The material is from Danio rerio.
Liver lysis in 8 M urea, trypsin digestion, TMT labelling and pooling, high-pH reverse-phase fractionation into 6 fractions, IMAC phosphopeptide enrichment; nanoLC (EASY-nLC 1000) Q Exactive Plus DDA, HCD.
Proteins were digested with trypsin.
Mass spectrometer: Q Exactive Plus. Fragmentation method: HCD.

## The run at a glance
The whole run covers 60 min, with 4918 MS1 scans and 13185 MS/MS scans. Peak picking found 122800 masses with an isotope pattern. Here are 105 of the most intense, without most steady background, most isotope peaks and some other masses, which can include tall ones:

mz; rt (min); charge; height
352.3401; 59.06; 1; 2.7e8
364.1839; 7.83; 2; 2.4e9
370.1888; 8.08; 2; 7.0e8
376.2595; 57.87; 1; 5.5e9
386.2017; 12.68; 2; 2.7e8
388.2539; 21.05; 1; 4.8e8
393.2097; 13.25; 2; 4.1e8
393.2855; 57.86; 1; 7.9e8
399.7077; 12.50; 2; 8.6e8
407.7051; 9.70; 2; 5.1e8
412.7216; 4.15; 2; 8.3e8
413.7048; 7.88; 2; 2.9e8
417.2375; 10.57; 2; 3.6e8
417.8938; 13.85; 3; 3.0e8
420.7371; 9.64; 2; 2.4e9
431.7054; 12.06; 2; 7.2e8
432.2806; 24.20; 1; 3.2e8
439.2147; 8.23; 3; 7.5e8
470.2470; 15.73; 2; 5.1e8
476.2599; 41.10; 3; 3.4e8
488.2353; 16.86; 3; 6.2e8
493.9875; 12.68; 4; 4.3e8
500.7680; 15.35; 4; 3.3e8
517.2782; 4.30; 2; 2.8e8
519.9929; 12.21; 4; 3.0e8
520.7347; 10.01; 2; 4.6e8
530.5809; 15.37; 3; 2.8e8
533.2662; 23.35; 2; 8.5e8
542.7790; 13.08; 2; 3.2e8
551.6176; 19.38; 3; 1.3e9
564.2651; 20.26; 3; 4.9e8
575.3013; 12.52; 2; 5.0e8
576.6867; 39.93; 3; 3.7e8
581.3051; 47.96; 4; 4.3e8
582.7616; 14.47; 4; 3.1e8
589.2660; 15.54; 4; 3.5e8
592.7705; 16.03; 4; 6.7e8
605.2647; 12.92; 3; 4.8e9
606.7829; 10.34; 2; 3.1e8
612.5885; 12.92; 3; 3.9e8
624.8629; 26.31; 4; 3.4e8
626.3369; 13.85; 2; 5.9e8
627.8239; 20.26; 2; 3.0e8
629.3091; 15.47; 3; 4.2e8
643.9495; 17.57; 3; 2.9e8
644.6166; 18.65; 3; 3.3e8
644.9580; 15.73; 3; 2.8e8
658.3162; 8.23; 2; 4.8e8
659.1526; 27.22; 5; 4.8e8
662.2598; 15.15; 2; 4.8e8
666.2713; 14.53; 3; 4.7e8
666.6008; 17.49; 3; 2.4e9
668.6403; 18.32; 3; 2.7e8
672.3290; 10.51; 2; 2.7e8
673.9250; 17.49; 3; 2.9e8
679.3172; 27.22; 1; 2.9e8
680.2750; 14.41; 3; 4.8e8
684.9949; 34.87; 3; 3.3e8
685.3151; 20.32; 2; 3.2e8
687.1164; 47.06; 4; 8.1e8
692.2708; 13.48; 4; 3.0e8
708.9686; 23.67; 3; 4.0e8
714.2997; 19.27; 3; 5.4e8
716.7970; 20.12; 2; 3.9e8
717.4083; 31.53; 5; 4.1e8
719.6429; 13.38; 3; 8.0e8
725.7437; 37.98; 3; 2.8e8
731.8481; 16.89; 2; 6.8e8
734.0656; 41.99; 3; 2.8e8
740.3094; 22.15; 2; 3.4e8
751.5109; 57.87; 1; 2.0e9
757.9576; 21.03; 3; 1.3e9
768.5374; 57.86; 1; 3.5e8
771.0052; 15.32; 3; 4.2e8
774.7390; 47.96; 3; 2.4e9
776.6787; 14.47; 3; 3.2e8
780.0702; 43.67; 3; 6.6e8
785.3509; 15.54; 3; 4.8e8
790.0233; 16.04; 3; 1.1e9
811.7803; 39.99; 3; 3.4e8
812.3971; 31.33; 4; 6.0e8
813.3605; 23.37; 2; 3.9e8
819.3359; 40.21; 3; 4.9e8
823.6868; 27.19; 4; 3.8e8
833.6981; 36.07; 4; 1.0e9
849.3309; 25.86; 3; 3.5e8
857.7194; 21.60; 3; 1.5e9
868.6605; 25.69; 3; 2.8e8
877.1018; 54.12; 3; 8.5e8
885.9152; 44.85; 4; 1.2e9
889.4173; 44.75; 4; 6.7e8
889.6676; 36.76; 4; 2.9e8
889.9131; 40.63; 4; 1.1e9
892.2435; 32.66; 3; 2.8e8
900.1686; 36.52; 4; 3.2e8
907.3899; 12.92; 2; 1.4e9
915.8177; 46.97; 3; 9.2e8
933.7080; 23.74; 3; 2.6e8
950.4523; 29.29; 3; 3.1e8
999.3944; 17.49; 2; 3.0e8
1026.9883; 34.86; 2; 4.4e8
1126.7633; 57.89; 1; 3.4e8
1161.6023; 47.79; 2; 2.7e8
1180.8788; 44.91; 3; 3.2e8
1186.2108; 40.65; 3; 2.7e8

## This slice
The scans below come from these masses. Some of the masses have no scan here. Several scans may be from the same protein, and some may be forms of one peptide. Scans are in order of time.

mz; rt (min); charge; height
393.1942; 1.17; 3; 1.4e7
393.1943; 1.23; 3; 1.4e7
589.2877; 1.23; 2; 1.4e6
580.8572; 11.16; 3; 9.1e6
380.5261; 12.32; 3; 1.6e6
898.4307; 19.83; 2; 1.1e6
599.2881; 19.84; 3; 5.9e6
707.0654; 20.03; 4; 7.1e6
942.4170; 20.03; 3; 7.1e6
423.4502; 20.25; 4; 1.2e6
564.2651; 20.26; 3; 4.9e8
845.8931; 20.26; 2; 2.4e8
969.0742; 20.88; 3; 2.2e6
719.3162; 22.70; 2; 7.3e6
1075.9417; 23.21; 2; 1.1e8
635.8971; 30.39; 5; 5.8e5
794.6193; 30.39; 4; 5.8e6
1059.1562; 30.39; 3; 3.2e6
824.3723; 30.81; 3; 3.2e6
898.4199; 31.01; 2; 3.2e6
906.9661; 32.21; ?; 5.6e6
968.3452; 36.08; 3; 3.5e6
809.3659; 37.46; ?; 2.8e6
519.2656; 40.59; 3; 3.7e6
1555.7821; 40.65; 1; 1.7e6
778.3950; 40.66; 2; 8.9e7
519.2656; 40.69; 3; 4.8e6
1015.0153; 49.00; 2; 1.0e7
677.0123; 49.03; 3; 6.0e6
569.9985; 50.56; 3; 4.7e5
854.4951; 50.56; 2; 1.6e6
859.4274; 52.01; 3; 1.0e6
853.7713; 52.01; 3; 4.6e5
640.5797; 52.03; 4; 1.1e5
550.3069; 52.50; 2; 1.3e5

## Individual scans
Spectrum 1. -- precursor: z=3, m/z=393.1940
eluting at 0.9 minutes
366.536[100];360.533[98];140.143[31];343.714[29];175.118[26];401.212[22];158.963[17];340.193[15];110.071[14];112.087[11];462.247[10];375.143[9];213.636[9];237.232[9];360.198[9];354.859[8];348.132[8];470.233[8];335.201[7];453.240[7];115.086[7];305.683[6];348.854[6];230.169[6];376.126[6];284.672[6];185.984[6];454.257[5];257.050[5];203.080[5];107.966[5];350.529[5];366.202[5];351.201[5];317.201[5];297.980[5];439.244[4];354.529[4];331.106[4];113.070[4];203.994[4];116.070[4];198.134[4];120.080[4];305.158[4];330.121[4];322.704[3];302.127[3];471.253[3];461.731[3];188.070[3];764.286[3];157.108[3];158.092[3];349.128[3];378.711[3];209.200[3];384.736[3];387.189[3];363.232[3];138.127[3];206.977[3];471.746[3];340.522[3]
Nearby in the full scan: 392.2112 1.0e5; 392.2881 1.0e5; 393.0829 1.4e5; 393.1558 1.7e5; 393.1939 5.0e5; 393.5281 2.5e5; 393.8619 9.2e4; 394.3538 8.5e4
What each peak is: 175.118 (y1), 401.212 (y3), 317.201 (b1), 454.257 (b2), 305.683 (b3²⁺), 157.108 (y1-H2O), 158.092 (y1-NH3), 470.233 (y4-H3PO4), 340.193 (b4-H3PO4²⁺), 453.240 (b6-H3PO4²⁺), 360.533 (p-H3PO4³⁺), 387.189 (p-H2O³⁺), 110.071 (immonium H), 112.087 (immonium R-NH3), 230.169 (cleaved tag)
Interpretation: [TMT6plex]-SHRS[Phospho]PER (95%)
From: Serine/threonine-protein kinase PRP4 homolog (prpf4ba, B0V1K6)

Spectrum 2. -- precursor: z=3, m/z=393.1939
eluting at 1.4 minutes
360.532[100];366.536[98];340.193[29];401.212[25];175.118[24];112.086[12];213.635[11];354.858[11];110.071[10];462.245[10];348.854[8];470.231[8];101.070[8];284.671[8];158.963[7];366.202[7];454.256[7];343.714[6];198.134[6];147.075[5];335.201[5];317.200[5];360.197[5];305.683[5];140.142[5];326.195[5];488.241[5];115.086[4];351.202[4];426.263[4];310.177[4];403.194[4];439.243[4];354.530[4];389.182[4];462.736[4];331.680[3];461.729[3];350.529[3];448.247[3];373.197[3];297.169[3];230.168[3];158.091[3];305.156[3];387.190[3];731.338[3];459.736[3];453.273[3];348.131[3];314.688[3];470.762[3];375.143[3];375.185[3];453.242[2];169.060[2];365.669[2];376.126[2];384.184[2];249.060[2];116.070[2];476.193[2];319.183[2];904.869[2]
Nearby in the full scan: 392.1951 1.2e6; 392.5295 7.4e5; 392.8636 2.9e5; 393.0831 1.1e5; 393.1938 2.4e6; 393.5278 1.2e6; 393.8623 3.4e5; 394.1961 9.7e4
The same precursor as scan 1. The peaks in common include scan 1's b1, b2, b3²⁺, y1 and y3.
What each peak is: 175.118 (y1), 401.212 (y3), 317.200 (b1), 454.256 (b2), 305.683 (b3²⁺), 389.182 (b4²⁺), 158.091 (y1-NH3), 384.184 (y3-NH3), 470.231 (y4-H3PO4), 297.169 (b3-NH3²⁺), 340.193 (b4-H3PO4²⁺), 453.242 (b6-H3PO4²⁺), 426.263 (a2), 360.532 (p-H3PO4³⁺), 387.190 (p-H2O³⁺), 110.071 (immonium H), 112.086 (immonium R-NH3), 230.168 (cleaved tag)
Interpretation: [TMT6plex]-SHRS[Phospho]PER (98%)
From: Serine/threonine-protein kinase PRP4 homolog (prpf4ba, B0V1K6)

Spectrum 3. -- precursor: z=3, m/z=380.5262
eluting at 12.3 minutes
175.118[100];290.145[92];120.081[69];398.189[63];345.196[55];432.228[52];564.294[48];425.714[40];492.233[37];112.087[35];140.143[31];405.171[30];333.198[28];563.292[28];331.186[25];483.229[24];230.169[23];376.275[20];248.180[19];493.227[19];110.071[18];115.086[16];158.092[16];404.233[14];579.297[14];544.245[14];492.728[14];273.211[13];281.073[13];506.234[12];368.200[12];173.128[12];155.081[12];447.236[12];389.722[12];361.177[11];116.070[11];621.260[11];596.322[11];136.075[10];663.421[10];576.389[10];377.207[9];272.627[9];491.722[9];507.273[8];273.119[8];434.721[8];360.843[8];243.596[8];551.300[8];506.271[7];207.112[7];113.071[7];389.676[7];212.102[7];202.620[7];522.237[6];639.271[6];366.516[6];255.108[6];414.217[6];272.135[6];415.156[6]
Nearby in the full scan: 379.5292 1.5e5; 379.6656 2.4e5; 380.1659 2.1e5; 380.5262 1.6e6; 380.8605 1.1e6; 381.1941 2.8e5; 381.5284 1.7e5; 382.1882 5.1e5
What each peak is: 175.118 (y1), 290.145 (y2), 405.171 (y3), 398.189 (y6²⁺), 345.196 (b1), 432.228 (b2), 579.297 (b3), 368.200 (b4²⁺), 425.714 (b5²⁺), 483.229 (b6²⁺), 158.092 (y1-NH3), 272.135 (y2-H2O), 273.119 (y2-NH3), 544.245 (y4-NH3), 272.627 (y4-NH3²⁺), 389.676 (y6-NH3²⁺), 414.217 (b2-H2O), 404.233 (a2), 551.300 (a3), 506.234 (internal SFRD), 112.087 (immonium R-NH3), 120.081 (immonium F), 230.169 (cleaved tag)
Interpretation: [TMT6plex]-DSFRDDR (99%)
From: Serine/threonine-protein kinase PRP4 homolog (prpf4ba, B0V1K6)

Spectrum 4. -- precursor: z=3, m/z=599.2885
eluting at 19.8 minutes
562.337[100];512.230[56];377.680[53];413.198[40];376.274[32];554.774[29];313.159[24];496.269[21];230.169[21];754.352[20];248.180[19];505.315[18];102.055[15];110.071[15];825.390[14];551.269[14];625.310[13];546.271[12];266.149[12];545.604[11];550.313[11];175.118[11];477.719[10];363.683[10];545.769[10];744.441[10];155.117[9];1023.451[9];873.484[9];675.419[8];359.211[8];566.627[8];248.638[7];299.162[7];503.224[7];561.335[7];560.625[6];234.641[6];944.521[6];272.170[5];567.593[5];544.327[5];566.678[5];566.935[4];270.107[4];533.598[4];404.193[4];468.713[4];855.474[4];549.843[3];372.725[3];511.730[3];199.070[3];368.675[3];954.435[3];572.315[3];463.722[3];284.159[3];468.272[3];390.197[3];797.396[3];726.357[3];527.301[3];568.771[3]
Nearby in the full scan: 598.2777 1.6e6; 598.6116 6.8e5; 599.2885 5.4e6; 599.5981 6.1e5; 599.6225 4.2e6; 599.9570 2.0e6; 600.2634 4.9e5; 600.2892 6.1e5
What each peak is: 376.274 (y1), 505.315 (y2), 562.337 (y3), 675.419 (y4), 359.211 (b1), 496.269 (b2), 248.638 (b2²⁺), 625.310 (b3), 313.159 (b3²⁺), 754.352 (b4), 377.680 (b4²⁺), 825.390 (b5), 413.198 (b5²⁺), 954.435 (b6), 477.719 (b6²⁺), 544.327 (y3-H2O), 744.441 (y5-H3PO4), 372.725 (y5-H3PO4²⁺), 873.484 (y6-H3PO4), 944.521 (y7-H3PO4), 368.675 (b4-H2O²⁺), 404.193 (b5-H2O²⁺), 468.713 (b6-H2O²⁺), 1023.451 (b7-H3PO4), 512.230 (b7-H3PO4²⁺), 568.771 (b8-H3PO4²⁺), 468.272 (a2), 726.357 (a4), 797.396 (a5), 566.627 (p-H3PO4³⁺), 102.055 (immonium E), 110.071 (immonium H), 230.169 (cleaved tag)
Interpretation: [TMT6plex]-EHEEAES[Phospho]IGEK[TMT6plex] (99%)
From: Solute carrier family 12 member 6 isoform X1 (slc12a6, A0AC58G2H4)

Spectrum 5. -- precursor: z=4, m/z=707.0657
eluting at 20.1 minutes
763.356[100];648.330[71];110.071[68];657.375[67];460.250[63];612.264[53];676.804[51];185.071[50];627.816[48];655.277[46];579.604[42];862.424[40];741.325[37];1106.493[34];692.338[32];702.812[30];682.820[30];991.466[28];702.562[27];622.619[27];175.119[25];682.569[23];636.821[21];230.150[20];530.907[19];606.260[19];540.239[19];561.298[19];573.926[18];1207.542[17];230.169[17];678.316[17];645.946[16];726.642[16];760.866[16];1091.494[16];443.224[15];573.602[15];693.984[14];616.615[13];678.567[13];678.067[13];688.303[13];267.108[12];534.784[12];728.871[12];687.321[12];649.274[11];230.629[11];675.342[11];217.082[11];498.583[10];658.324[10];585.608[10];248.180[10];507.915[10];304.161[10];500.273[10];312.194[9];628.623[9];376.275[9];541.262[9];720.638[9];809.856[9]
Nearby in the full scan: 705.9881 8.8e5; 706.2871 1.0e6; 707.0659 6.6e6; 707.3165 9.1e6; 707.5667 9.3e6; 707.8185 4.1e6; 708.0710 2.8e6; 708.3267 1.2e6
What each peak is: 175.119 (y1), 460.250 (y4), 230.629 (y4²⁺), 561.298 (y5), 648.330 (y6), 763.356 (y7), 862.424 (y8), 991.466 (y9), 1106.493 (y10), 1207.542 (y11), 657.375 (b4), 500.273 (b7²⁺), 676.804 (b10²⁺), 741.325 (b11²⁺), 809.856 (b12²⁺), 540.239 (b12³⁺), 573.926 (b13³⁺), 612.264 (b14³⁺), 655.277 (b15³⁺), 688.303 (b16³⁺), 726.642 (b17³⁺), 443.224 (y4-NH3), 534.784 (b8-H3PO4²⁺), 627.816 (b10-H3PO4²⁺), 692.338 (b11-H3PO4²⁺), 760.866 (b12-H3PO4²⁺), 682.569 (p-H3PO4⁴⁺), 702.562 (p-H2O⁴⁺), 702.812 (p-NH3⁴⁺), 217.082 (internal TD), 267.108 (internal EH), 110.071 (immonium H), 230.169 (cleaved tag), 682.820 (p-H3PO4⁴⁺ 13C)
Interpretation: [TMT6plex]-LQADGERS[Phospho]ADEHTDEVDSTPTSR (99%)
From: ATPase family AAA domain-containing protein 2 isoform X1 (atad2, A0AC58HL35)

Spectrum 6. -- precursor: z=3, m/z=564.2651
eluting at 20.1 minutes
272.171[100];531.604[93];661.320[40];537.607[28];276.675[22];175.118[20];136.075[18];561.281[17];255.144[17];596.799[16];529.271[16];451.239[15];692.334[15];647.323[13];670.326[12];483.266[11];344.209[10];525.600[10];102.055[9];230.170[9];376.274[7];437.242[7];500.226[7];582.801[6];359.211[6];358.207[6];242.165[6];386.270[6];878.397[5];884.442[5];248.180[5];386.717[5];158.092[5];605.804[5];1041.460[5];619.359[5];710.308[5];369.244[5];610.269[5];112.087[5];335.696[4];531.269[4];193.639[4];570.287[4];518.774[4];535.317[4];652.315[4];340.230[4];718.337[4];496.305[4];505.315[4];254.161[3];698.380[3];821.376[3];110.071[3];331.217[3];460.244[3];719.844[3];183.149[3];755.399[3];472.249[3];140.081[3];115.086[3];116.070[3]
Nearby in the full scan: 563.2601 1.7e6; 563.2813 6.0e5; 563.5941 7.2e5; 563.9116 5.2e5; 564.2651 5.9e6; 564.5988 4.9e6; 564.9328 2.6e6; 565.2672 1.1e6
What each peak is: 175.118 (y1), 272.171 (y2), 472.249 (y4), 529.271 (y5), 692.334 (y6), 821.376 (y7), 878.397 (y8), 1041.460 (y9), 386.270 (b1), 193.639 (b1²⁺), 242.165 (b2²⁺), 500.226 (b6²⁺), 610.269 (b8²⁺), 710.308 (b10²⁺), 158.092 (y1-NH3), 254.161 (y2-H2O), 255.144 (y2-NH3), 276.675 (b3-H3PO4²⁺), 358.207 (b4-H3PO4²⁺), 386.717 (b5-H3PO4²⁺), 451.239 (b6-H3PO4²⁺), 561.281 (b8-H3PO4²⁺), 596.799 (b9-H3PO4²⁺), 661.320 (b10-H3PO4²⁺), 531.604 (p-H3PO4³⁺), 102.055 (immonium E), 112.087 (immonium R-NH3), 136.075 (immonium Y), 230.170 (cleaved tag)
Interpretation: [TMT6plex]-RPS[Phospho]YGEYGAEPR (99%)
From: RNA binding motif protein 4.2 (rbm4.2, Q803F7)

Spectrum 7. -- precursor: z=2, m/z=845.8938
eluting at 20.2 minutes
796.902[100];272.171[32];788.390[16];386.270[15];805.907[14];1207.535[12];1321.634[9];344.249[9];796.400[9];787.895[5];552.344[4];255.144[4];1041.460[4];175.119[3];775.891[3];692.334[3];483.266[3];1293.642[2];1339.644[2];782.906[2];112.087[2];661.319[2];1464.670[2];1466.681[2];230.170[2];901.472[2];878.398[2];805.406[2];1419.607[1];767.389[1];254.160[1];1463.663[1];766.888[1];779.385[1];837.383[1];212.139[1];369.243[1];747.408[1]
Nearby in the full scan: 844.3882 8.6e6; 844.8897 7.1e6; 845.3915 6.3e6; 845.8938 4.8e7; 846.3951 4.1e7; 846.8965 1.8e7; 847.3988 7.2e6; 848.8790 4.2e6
The same neutral mass as scan 6, in a different charge state and at about the same time. Shared peaks include scan 6's b1, y1, y2, y6, y8 and y9.
What each peak is: 175.119 (y1), 272.171 (y2), 692.334 (y6), 878.398 (y8), 1041.460 (y9), 386.270 (b1), 1419.607 (b10), 254.160 (y2-H2O), 255.144 (y2-NH3), 1207.535 (y11-H3PO4), 552.344 (b3-H3PO4), 901.472 (b6-H3PO4), 1321.634 (b10-H3PO4), 661.319 (b10-H3PO4²⁺), 796.902 (p-H3PO4²⁺), 837.383 (p-NH3²⁺), 112.087 (immonium R-NH3), 230.170 (cleaved tag)
Interpretation: [TMT6plex]-RPS[Phospho]YGEYGAEPR (99%)
From: RNA binding motif protein 4.2 (rbm4.2, Q803F7)

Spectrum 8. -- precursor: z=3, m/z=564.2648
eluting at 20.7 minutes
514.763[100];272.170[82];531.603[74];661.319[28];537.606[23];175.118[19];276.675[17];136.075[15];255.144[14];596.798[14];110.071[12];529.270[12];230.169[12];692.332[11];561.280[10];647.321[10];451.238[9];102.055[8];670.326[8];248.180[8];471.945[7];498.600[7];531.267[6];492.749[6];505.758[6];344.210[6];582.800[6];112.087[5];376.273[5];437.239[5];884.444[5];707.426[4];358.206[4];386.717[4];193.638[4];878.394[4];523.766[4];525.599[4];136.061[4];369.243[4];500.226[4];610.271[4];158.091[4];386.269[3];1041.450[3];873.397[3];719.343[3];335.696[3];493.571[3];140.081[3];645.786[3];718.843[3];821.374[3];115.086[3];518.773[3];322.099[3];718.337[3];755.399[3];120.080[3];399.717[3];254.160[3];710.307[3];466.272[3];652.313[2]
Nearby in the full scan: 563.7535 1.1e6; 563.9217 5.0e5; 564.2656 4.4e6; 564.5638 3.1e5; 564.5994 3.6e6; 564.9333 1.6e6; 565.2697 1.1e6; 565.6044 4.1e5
Same neutral mass as scan 7, in a different charge state and at about the same time. Shared peaks include that scan's b1, y1, y2, y6, y8 and y9.
What each peak is: 175.118 (y1), 272.170 (y2), 529.270 (y5), 692.332 (y6), 821.374 (y7), 878.394 (y8), 1041.450 (y9), 386.269 (b1), 193.638 (b1²⁺), 500.226 (b6²⁺), 610.271 (b8²⁺), 645.786 (b9²⁺), 710.307 (b10²⁺), 158.091 (y1-NH3), 254.160 (y2-H2O), 255.144 (y2-NH3), 276.675 (b3-H3PO4²⁺), 358.206 (b4-H3PO4²⁺), 386.717 (b5-H3PO4²⁺), 451.238 (b6-H3PO4²⁺), 561.280 (b8-H3PO4²⁺), 596.798 (b9-H3PO4²⁺), 661.319 (b10-H3PO4²⁺), 531.603 (p-H3PO4³⁺), 102.055 (immonium E), 112.087 (immonium R-NH3), 136.075 (immonium Y), 230.169 (cleaved tag)
Interpretation: [TMT6plex]-RPS[Phospho]YGEYGAEPR (99%)
From: RNA binding motif protein 4.2 (rbm4.2, Q803F7)

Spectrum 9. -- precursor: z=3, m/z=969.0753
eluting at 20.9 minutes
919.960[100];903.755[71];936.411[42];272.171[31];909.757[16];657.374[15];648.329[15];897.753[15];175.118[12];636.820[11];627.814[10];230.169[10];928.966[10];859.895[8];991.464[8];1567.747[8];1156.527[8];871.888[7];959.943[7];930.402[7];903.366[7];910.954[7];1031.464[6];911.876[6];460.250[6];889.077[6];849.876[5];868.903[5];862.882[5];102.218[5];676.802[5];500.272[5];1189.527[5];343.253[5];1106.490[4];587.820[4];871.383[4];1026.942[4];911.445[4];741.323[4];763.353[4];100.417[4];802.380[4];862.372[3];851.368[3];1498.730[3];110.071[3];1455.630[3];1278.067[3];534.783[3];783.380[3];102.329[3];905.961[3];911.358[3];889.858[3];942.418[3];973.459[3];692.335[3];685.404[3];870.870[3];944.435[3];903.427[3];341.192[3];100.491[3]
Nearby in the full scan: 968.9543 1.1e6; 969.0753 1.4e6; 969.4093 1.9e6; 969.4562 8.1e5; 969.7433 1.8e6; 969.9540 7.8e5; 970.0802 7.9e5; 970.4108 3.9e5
Relative to scan 5, the neutral mass is about 79.97 Da heavier. The peaks in common include scan 5's b10²⁺, b11²⁺, y1, y4, y6, y7, y9 and y10.
What each peak is: 175.118 (y1), 460.250 (y4), 648.329 (y6), 763.353 (y7), 991.464 (y9), 1106.490 (y10), 343.253 (b1), 657.374 (b4), 500.272 (b7²⁺), 676.802 (b10²⁺), 741.323 (b11²⁺), 973.459 (y9-H2O), 1189.527 (y11-H3PO4), 1455.630 (y13-H3PO4), 534.783 (b8-H3PO4²⁺), 627.814 (b10-H3PO4²⁺), 692.335 (b11-H3PO4²⁺), 851.368 (b13-H3PO4²⁺), 936.411 (p-H3PO4³⁺), 110.071 (immonium H), 230.169 (cleaved tag)
Interpretation: [TMT6plex]-LQADGERS[Phospho]ADEHT[Phospho]DEVDSTPTSR (99%)
From: ATPase family AAA domain-containing protein 2 isoform X1 (atad2, A0AC58HL35)

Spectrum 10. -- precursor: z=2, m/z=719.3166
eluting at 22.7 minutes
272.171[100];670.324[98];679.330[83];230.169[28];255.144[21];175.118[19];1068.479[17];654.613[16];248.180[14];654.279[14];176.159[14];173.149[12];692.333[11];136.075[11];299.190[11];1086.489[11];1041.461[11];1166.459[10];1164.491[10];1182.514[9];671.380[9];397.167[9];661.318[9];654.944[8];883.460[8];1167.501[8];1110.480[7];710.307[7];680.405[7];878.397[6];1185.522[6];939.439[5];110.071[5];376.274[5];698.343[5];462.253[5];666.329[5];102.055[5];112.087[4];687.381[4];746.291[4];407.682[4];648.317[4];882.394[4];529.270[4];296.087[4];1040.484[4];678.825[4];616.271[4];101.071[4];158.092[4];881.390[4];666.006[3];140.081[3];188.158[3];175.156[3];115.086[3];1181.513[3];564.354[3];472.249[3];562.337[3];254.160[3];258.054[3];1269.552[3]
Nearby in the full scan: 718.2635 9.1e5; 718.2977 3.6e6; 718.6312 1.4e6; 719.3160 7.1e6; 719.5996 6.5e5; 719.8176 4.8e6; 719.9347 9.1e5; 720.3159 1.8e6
Compared with scan 8, the neutral mass is about 253.15 Da lighter. Recurring here: scan 8's y1, y2, y5, y6, y8 and y9.
What each peak is: 175.118 (y1), 272.171 (y2), 472.249 (y4), 529.270 (y5), 692.333 (y6), 878.397 (y8), 1041.461 (y9), 397.167 (b1), 746.291 (b4), 1166.459 (b8), 158.092 (y1-NH3), 254.160 (y2-H2O), 255.144 (y2-NH3), 462.253 (b2-H3PO4), 648.317 (b4-H3PO4), 939.439 (b7-H3PO4), 1068.479 (b8-H3PO4), 670.324 (p-H3PO4²⁺), 710.307 (p-H2O²⁺), 102.055 (immonium E), 112.087 (immonium R-NH3), 136.075 (immonium Y), 230.169 (cleaved tag)
Interpretation: [TMT6plex]-S[Phospho]YGEYGAEPR (99%)
From: RNA binding motif protein 4.2 (rbm4.2, Q803F7)

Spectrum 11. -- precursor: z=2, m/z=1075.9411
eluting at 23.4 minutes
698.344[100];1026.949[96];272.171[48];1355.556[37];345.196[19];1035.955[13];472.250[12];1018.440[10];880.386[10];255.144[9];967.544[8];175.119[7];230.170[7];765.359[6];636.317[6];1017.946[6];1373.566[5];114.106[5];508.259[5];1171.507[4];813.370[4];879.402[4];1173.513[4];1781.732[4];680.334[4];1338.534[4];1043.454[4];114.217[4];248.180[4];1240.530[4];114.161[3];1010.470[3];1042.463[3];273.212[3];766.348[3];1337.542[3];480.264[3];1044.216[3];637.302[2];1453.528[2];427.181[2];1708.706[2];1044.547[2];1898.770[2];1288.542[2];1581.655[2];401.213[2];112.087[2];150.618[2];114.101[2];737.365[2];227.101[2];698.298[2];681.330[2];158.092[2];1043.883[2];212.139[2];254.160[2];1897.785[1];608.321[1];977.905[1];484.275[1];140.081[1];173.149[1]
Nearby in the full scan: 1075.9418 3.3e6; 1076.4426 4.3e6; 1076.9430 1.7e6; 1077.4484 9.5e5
What each peak is: no assignments
Interpretation: no confident match

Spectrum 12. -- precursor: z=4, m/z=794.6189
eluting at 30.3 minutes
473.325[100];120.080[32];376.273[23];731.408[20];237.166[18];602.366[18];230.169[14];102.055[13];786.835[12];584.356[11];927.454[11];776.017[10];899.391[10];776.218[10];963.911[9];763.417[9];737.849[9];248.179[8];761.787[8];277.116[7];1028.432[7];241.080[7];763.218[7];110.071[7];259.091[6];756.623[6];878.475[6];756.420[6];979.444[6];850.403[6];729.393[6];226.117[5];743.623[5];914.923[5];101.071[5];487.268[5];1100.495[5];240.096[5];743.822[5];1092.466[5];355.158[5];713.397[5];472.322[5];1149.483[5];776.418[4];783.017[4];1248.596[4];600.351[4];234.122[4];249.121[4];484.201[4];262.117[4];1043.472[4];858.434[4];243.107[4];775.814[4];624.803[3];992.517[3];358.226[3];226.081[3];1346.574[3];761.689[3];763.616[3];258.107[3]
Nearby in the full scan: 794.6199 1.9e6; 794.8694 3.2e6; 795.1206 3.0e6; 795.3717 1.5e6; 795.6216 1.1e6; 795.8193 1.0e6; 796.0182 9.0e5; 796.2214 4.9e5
What each peak is: 376.273 (y1), 473.325 (y2), 237.166 (y2²⁺), 602.366 (y3), 731.408 (y4), 878.475 (y5), 992.517 (y6), 358.226 (b1), 487.268 (b2), 600.351 (b3), 729.393 (b4), 858.434 (b5), 1346.574 (b9), 786.835 (b11²⁺), 899.391 (b13²⁺), 963.911 (b14²⁺), 1028.432 (b15²⁺), 1092.466 (b16²⁺), 1149.483 (b17²⁺), 584.356 (y3-H2O), 713.397 (y4-H2O), 927.454 (b6-H3PO4), 1248.596 (b9-H3PO4), 624.803 (b9-H3PO4²⁺), 737.849 (b11-H3PO4²⁺), 850.403 (b13-H3PO4²⁺), 914.923 (b14-H3PO4²⁺), 979.444 (b15-H3PO4²⁺), 1043.472 (b16-H3PO4²⁺), 1100.495 (b17-H3PO4²⁺), 226.117 (internal PQ), 234.122 (internal NF-CO), 240.096 (internal QE-H2O), 241.080 (internal EE-H2O), 243.107 (internal QN), 249.121 (internal FE-CO), 258.107 (internal QE), 259.091 (internal EE), 262.117 (internal NF), 277.116 (internal FE), 355.158 (internal EPQ), 484.201 (internal EPQE), 101.071 (immonium Q), 102.055 (immonium E), 110.071 (immonium H), 120.080 (immonium F), 230.169 (cleaved tag)
Interpretation: [TMT6plex]-QELEES[Phospho]PSHPEPQEEQNFEEPK[TMT6plex] (95%)
From: Heterogeneous nuclear ribonucleoprotein U-like protein 1 (hnrnpul1l, A0A8M1RF06)

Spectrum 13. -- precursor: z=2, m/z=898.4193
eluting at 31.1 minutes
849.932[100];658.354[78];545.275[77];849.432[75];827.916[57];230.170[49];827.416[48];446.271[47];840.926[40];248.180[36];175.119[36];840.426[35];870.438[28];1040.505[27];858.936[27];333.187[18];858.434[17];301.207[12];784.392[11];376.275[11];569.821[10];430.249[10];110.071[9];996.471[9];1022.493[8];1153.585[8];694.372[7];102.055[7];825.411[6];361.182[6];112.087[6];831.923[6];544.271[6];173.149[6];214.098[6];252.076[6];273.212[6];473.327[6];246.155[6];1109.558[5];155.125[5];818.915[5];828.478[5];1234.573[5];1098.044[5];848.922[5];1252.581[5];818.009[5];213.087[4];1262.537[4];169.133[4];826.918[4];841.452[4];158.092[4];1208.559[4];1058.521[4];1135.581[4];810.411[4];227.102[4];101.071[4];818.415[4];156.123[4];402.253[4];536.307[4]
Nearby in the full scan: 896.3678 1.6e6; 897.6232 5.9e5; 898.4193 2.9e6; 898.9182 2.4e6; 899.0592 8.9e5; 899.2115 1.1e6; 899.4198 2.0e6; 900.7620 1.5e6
What each peak is: 175.119 (y1), 246.155 (y2), 333.187 (y3), 446.271 (y4), 301.207 (b1), 430.249 (b2), 545.275 (b3), 658.354 (b4), 870.438 (b6), 158.092 (y1-NH3), 544.271 (y5-NH3), 1153.585 (y11-H3PO4), 1040.505 (b8-H3PO4), 1252.581 (b10-H3PO4), 273.212 (a1), 402.253 (a2), 849.432 (p-H3PO4²⁺), 213.087 (internal PD), 102.055 (immonium E), 112.087 (immonium R-NH3), 230.170 (cleaved tag), 849.932 (p-H3PO4²⁺ 13C)
Interpretation: [TMT6plex]-AEDLPDTS[Phospho]PDISAR (90%); else [TMT6plex]-AEDLPDT[Phospho]SPDISAR (10%)
From: Solute carrier family 12 member 6 isoform X1 (slc12a6, A0AC58G2H4)

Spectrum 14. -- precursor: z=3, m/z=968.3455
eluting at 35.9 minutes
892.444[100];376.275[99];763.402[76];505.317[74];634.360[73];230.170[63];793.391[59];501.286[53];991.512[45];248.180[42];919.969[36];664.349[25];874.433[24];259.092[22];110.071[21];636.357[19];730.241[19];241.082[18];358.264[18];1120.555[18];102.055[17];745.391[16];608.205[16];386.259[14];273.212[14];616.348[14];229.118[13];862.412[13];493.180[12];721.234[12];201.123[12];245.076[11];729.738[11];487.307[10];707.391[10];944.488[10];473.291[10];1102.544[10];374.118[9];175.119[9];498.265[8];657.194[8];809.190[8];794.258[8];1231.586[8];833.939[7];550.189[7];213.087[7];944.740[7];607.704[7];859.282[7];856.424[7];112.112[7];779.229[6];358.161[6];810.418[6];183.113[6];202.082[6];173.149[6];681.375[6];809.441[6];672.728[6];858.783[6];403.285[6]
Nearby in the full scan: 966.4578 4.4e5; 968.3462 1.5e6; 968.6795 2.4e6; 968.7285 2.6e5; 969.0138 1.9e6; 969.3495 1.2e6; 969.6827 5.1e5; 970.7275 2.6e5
What each peak is: no assignments
Interpretation: none found

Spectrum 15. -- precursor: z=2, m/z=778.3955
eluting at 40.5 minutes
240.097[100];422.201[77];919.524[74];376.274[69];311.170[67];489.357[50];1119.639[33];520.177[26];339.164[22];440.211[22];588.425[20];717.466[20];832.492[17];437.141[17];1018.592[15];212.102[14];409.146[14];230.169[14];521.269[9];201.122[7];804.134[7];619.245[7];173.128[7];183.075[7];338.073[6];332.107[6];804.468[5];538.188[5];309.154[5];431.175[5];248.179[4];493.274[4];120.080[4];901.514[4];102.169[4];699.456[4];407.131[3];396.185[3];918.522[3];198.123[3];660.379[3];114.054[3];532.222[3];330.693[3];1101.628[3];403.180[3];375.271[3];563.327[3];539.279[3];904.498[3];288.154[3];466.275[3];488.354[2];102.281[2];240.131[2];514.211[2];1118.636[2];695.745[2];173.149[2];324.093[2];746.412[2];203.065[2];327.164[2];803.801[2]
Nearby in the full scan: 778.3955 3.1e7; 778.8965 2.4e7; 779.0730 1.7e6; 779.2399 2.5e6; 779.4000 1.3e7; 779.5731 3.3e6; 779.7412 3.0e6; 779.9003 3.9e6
What each peak is: 376.274 (y1), 489.357 (y2), 588.425 (y3), 717.466 (y4), 832.492 (y5), 919.524 (y6), 1018.592 (y7), 1119.639 (y8), 114.054 (b1), 338.073 (b3), 437.141 (b4), 538.188 (b5), 699.456 (y4-H2O), 901.514 (y6-H2O), 1101.628 (y8-H2O), 183.075 (b2-H3PO4), 240.097 (b3-H3PO4), 339.164 (b4-H3PO4), 440.211 (b5-H3PO4), 520.177 (b5-H2O), 539.279 (b6-H3PO4), 619.245 (b6-H2O), 409.146 (a4), 173.128 (internal VT-CO), 201.122 (internal VT), 203.065 (internal SD), 288.154 (internal TVS), 324.093 (internal S[Phospho]GV), 332.107 (internal SDE), 403.180 (internal TVSD), 431.175 (internal VSDE), 230.169 (cleaved tag)
Interpretation: [Acetyl]-AS[Phospho]GVTVSDEVIK[TMT6plex] (99%)
From: Cofilin 2 (Muscle) (cfl2, Q6NZW3)

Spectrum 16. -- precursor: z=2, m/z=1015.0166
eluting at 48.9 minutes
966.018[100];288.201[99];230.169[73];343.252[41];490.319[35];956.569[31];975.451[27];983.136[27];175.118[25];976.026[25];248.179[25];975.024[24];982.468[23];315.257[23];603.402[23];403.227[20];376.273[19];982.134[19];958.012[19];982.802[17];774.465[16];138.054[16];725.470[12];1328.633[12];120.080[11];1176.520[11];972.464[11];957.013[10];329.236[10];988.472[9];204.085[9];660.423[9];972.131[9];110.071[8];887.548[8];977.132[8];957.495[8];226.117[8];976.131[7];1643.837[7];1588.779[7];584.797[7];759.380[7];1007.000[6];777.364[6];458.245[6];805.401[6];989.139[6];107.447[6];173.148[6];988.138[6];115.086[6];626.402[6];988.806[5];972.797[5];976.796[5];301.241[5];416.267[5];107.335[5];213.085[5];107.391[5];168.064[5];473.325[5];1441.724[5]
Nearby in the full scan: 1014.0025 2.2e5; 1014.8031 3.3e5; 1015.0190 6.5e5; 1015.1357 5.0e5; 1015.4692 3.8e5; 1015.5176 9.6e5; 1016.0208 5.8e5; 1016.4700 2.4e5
What each peak is: 175.118 (y1), 288.201 (y2), 403.227 (y3), 777.364 (y7), 343.252 (b1), 490.319 (b2), 603.402 (b3), 660.423 (b4), 774.465 (b5), 887.548 (b6), 1328.633 (y13-H3PO4), 1441.724 (y14-H3PO4), 1588.779 (y15-H3PO4), 956.569 (b7-H3PO4), 1643.837 (b14-H3PO4), 315.257 (a1), 966.018 (p-H3PO4²⁺), 120.080 (immonium F), 230.169 (cleaved tag)
Interpretation: [TMT6plex]-IFIGNLS[Phospho]PTSTADDLR (99%)
From: RNA binding motif protein 4.2 (rbm4.2, Q803F7)

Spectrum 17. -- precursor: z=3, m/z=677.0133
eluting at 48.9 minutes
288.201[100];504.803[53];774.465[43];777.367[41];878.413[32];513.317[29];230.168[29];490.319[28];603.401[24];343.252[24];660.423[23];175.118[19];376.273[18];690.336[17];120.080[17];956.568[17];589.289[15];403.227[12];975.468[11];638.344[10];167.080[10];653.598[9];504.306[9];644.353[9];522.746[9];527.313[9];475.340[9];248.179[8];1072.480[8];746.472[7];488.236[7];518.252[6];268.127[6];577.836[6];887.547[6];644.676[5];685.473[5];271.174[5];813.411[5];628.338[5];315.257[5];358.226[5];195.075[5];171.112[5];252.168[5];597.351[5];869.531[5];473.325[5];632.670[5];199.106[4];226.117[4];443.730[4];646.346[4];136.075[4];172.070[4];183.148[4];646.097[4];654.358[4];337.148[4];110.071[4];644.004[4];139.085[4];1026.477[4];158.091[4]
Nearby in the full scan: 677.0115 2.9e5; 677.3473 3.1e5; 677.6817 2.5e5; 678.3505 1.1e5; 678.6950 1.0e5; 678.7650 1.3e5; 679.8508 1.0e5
Same neutral mass as scan 16, at another charge and at about the same time. Shared peaks include scan 16's b3, b4, b5, b6, y1, y2, y3 and y7.
What each peak is: 175.118 (y1), 288.201 (y2), 403.227 (y3), 518.252 (y4), 589.289 (y5), 690.336 (y6), 777.367 (y7), 878.413 (y8), 975.468 (y9), 488.236 (y9²⁺), 343.252 (b1), 490.319 (b2), 603.401 (b3), 660.423 (b4), 774.465 (b5), 887.547 (b6), 158.091 (y1-NH3), 271.174 (y2-NH3), 522.746 (y10-H3PO4²⁺), 869.531 (b6-H2O), 956.568 (b7-H3PO4), 315.257 (a1), 746.472 (a5), 644.353 (p-H3PO4³⁺), 171.112 (internal IG), 172.070 (internal GN), 199.106 (internal PT), 120.080 (immonium F), 230.168 (cleaved tag)
Interpretation: [TMT6plex]-IFIGNLS[Phospho]PTSTADDLR (99%)
From: RNA binding motif protein 4.2 (rbm4.2, Q803F7)

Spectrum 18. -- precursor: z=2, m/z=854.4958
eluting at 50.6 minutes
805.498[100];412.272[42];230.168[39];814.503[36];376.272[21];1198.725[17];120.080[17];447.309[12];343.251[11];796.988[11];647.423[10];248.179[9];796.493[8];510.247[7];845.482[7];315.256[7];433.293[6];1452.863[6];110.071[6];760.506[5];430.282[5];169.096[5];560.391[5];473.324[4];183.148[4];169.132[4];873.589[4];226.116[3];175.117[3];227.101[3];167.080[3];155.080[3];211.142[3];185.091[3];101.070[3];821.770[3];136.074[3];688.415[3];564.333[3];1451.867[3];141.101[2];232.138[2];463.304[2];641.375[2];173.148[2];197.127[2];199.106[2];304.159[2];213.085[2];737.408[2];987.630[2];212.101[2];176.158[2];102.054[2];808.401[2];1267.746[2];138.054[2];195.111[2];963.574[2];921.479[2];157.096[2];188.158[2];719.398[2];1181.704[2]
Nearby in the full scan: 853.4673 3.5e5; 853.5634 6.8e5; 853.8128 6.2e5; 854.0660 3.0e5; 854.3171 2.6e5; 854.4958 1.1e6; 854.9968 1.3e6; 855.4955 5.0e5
What each peak is: 376.272 (y1), 447.309 (y2), 560.391 (y3), 647.423 (y4), 760.506 (y5), 873.589 (y6), 987.630 (y7), 1198.725 (y9), 343.251 (b1), 510.247 (b2), 430.282 (y2-NH3), 1181.704 (y9-NH3), 1267.746 (y10-H3PO4), 412.272 (b2-H3PO4), 737.408 (b5-H3PO4), 963.574 (b7-H3PO4), 315.256 (a1), 805.498 (p-H3PO4²⁺), 845.482 (p-H2O²⁺), 212.101 (internal PN), 230.168 (cleaved tag)
Interpretation: [TMT6plex]-LS[Phospho]PNNLLSIAK[TMT6plex] (99%)
From: Protein PAT1 homolog 1 (patl1, A2RRV3)

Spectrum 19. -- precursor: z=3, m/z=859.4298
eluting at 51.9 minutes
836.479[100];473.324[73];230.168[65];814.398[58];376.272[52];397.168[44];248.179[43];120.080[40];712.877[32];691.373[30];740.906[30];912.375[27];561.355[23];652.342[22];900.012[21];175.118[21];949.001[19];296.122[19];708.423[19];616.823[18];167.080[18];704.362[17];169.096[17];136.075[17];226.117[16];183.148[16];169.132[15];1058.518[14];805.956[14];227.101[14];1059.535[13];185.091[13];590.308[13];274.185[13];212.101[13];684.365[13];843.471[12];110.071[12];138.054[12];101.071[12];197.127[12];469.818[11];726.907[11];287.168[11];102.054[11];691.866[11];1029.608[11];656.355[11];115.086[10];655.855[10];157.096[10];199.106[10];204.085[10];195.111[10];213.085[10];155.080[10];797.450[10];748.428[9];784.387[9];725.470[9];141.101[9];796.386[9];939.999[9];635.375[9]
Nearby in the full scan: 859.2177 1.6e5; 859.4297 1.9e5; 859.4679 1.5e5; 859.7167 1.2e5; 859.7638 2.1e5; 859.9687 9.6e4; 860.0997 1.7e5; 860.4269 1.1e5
What each peak is: 175.118 (y1), 274.185 (y2), 912.375 (y8), 561.355 (b3), 708.423 (b4), 836.479 (b5), 814.398 (y8-H3PO4), 1058.518 (y10-H3PO4), 101.071 (immonium Q), 102.054 (immonium E), 120.080 (immonium F), 230.168 (cleaved tag)
Interpretation: [TMT6plex]-AFIFQPSETAVMIPEAS[Phospho]SSVR (40%); else [TMT6plex]-AFIFQPSETAVMIPEASSS[Phospho]VR (25%); else [TMT6plex]-AFIFQPSETAVMIPEASS[Phospho]SVR (20%)
From: Uncharacterized protein C1orf159 homolog isoform X1 (si:ch211-157b11.12, A0AC58JRP7)

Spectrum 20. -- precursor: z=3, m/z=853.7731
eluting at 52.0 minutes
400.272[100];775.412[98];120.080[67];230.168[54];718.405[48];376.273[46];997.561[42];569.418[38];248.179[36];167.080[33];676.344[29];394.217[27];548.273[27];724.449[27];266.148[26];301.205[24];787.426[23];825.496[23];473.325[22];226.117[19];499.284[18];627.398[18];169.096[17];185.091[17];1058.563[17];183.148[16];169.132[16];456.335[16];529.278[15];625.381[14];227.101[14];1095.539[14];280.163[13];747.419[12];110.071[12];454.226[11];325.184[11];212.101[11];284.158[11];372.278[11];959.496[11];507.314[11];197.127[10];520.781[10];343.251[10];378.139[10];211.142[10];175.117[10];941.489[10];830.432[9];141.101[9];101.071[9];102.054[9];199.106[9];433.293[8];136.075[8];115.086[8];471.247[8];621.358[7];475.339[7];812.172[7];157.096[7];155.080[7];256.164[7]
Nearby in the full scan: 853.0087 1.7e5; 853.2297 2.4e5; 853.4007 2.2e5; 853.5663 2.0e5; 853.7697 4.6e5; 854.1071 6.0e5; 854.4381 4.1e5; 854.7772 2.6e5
What each peak is: 376.273 (y1), 507.314 (y2), 621.358 (y3), 718.405 (y4), 1095.539 (y7), 548.273 (y7²⁺), 529.278 (b3), 676.344 (b4), 775.412 (b5), 959.496 (b7), 1058.563 (b8), 787.426 (y5-H3PO4), 394.217 (y5-H3PO4²⁺), 997.561 (y7-H3PO4), 499.284 (y7-H3PO4²⁺), 941.489 (b7-H2O), 747.419 (a5), 266.148 (internal VPS-H2O), 284.158 (internal VPS), 378.139 (internal PLS[Phospho]), 120.080 (immonium F), 230.168 (cleaved tag)
Interpretation: [TMT6plex]-SPDFVPSVFTSAPLS[Phospho]PNMK[TMT6plex] (99%)
From: Uncharacterized LOC101884374 (zmp:0000001333, A0A8M2BFN6)

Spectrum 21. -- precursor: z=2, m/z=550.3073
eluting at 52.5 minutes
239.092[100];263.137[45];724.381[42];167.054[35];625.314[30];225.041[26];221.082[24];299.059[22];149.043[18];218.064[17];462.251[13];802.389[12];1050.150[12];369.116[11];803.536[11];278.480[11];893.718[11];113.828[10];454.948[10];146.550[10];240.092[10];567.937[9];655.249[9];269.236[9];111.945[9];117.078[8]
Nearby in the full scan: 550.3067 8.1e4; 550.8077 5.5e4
What each peak is: no assignments
Interpretation: unassigned

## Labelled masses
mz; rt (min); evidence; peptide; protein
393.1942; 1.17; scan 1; [TMT6plex]-SHRS[Phospho]PER; prpf4ba
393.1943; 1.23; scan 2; [TMT6plex]-SHRS[Phospho]PER; prpf4ba
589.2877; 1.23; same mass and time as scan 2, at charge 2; [TMT6plex]-SHRS[Phospho]PER; prpf4ba
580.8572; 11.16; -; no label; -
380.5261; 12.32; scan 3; [TMT6plex]-DSFRDDR; prpf4ba
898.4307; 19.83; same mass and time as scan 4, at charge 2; [TMT6plex]-EHEEAES[Phospho]IGEK[TMT6plex]; slc12a6
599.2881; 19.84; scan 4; [TMT6plex]-EHEEAES[Phospho]IGEK[TMT6plex]; slc12a6
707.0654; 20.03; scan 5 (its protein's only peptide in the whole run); [TMT6plex]-LQADGERS[Phospho]ADEHTDEVDSTPTSR; atad2 (rests on one peptide)
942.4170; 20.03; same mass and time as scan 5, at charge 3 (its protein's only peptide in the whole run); [TMT6plex]-LQADGERS[Phospho]ADEHTDEVDSTPTSR; atad2 (rests on one peptide)
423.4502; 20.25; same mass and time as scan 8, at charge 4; [TMT6plex]-RPS[Phospho]YGEYGAEPR; rbm4.2
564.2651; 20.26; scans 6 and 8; [TMT6plex]-RPS[Phospho]YGEYGAEPR; rbm4.2
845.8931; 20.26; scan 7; [TMT6plex]-RPS[Phospho]YGEYGAEPR; rbm4.2
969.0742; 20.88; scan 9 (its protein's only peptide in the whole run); [TMT6plex]-LQADGERS[Phospho]ADEHT[Phospho]DEVDSTPTSR; atad2 (rests on one peptide)
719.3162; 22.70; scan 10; [TMT6plex]-S[Phospho]YGEYGAEPR; rbm4.2
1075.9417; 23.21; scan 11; no label; -
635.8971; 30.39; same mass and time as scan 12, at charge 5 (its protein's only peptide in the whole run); [TMT6plex]-QELEES[Phospho]PSHPEPQEEQNFEEPK[TMT6plex]; hnrnpul1l (rests on one peptide)
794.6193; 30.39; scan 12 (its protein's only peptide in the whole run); [TMT6plex]-QELEES[Phospho]PSHPEPQEEQNFEEPK[TMT6plex]; hnrnpul1l (rests on one peptide)
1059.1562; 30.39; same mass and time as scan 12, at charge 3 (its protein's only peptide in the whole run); [TMT6plex]-QELEES[Phospho]PSHPEPQEEQNFEEPK[TMT6plex]; hnrnpul1l (rests on one peptide)
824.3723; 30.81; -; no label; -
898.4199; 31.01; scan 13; [TMT6plex]-AEDLPDTS[Phospho]PDISAR (site uncertain); slc12a6
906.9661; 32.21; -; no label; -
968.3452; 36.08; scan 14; no label; -
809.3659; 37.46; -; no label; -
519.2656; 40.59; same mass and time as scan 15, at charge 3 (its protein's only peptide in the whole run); [Acetyl]-AS[Phospho]GVTVSDEVIK[TMT6plex]; cfl2 (rests on one peptide)
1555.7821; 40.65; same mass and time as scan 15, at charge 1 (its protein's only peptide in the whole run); [Acetyl]-AS[Phospho]GVTVSDEVIK[TMT6plex]; cfl2 (rests on one peptide)
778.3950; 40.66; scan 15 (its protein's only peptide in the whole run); [Acetyl]-AS[Phospho]GVTVSDEVIK[TMT6plex]; cfl2 (rests on one peptide)
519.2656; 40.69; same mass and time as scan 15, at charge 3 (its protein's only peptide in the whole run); [Acetyl]-AS[Phospho]GVTVSDEVIK[TMT6plex]; cfl2 (rests on one peptide)
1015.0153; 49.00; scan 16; [TMT6plex]-IFIGNLS[Phospho]PTSTADDLR; rbm4.2
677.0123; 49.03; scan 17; [TMT6plex]-IFIGNLS[Phospho]PTSTADDLR; rbm4.2
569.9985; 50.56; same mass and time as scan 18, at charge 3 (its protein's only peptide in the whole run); [TMT6plex]-LS[Phospho]PNNLLSIAK[TMT6plex]; patl1 (rests on one peptide)
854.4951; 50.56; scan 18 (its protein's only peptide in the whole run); [TMT6plex]-LS[Phospho]PNNLLSIAK[TMT6plex]; patl1 (rests on one peptide)
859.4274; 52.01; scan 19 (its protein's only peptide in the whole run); [TMT6plex]-AFIFQPSETAVMIPEAS[Phospho]SSVR (site uncertain); si:ch211-157b11.12 (rests on one peptide)
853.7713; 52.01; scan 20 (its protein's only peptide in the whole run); [TMT6plex]-SPDFVPSVFTSAPLS[Phospho]PNMK[TMT6plex]; Uncharacterized LOC101884374 (A0A8M2BFN6) (rests on one peptide)
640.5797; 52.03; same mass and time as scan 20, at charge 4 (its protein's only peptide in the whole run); [TMT6plex]-SPDFVPSVFTSAPLS[Phospho]PNMK[TMT6plex]; Uncharacterized LOC101884374 (A0A8M2BFN6) (rests on one peptide)
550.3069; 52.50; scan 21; no label; -

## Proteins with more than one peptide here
- Scans 1, 2 and 3: 2 peptides of Serine/threonine-protein kinase PRP4 homolog (prpf4ba, B0V1K6). These scans cover residues 89-95 and 353-359 of its 986 residues.
- Scans 4 and 13: 2 peptides of Solute carrier family 12 member 6 isoform X1 (slc12a6, A0AC58G2H4). These scans cover residues 26-39 and 134-144 of its 1165 residues.
- Scans 6, 7, 8, 10, 16 and 17: 3 peptides of RNA binding motif protein 4.2 (rbm4.2, Q803F7). These scans cover residues 4-19 and 229-240 of its 385 residues.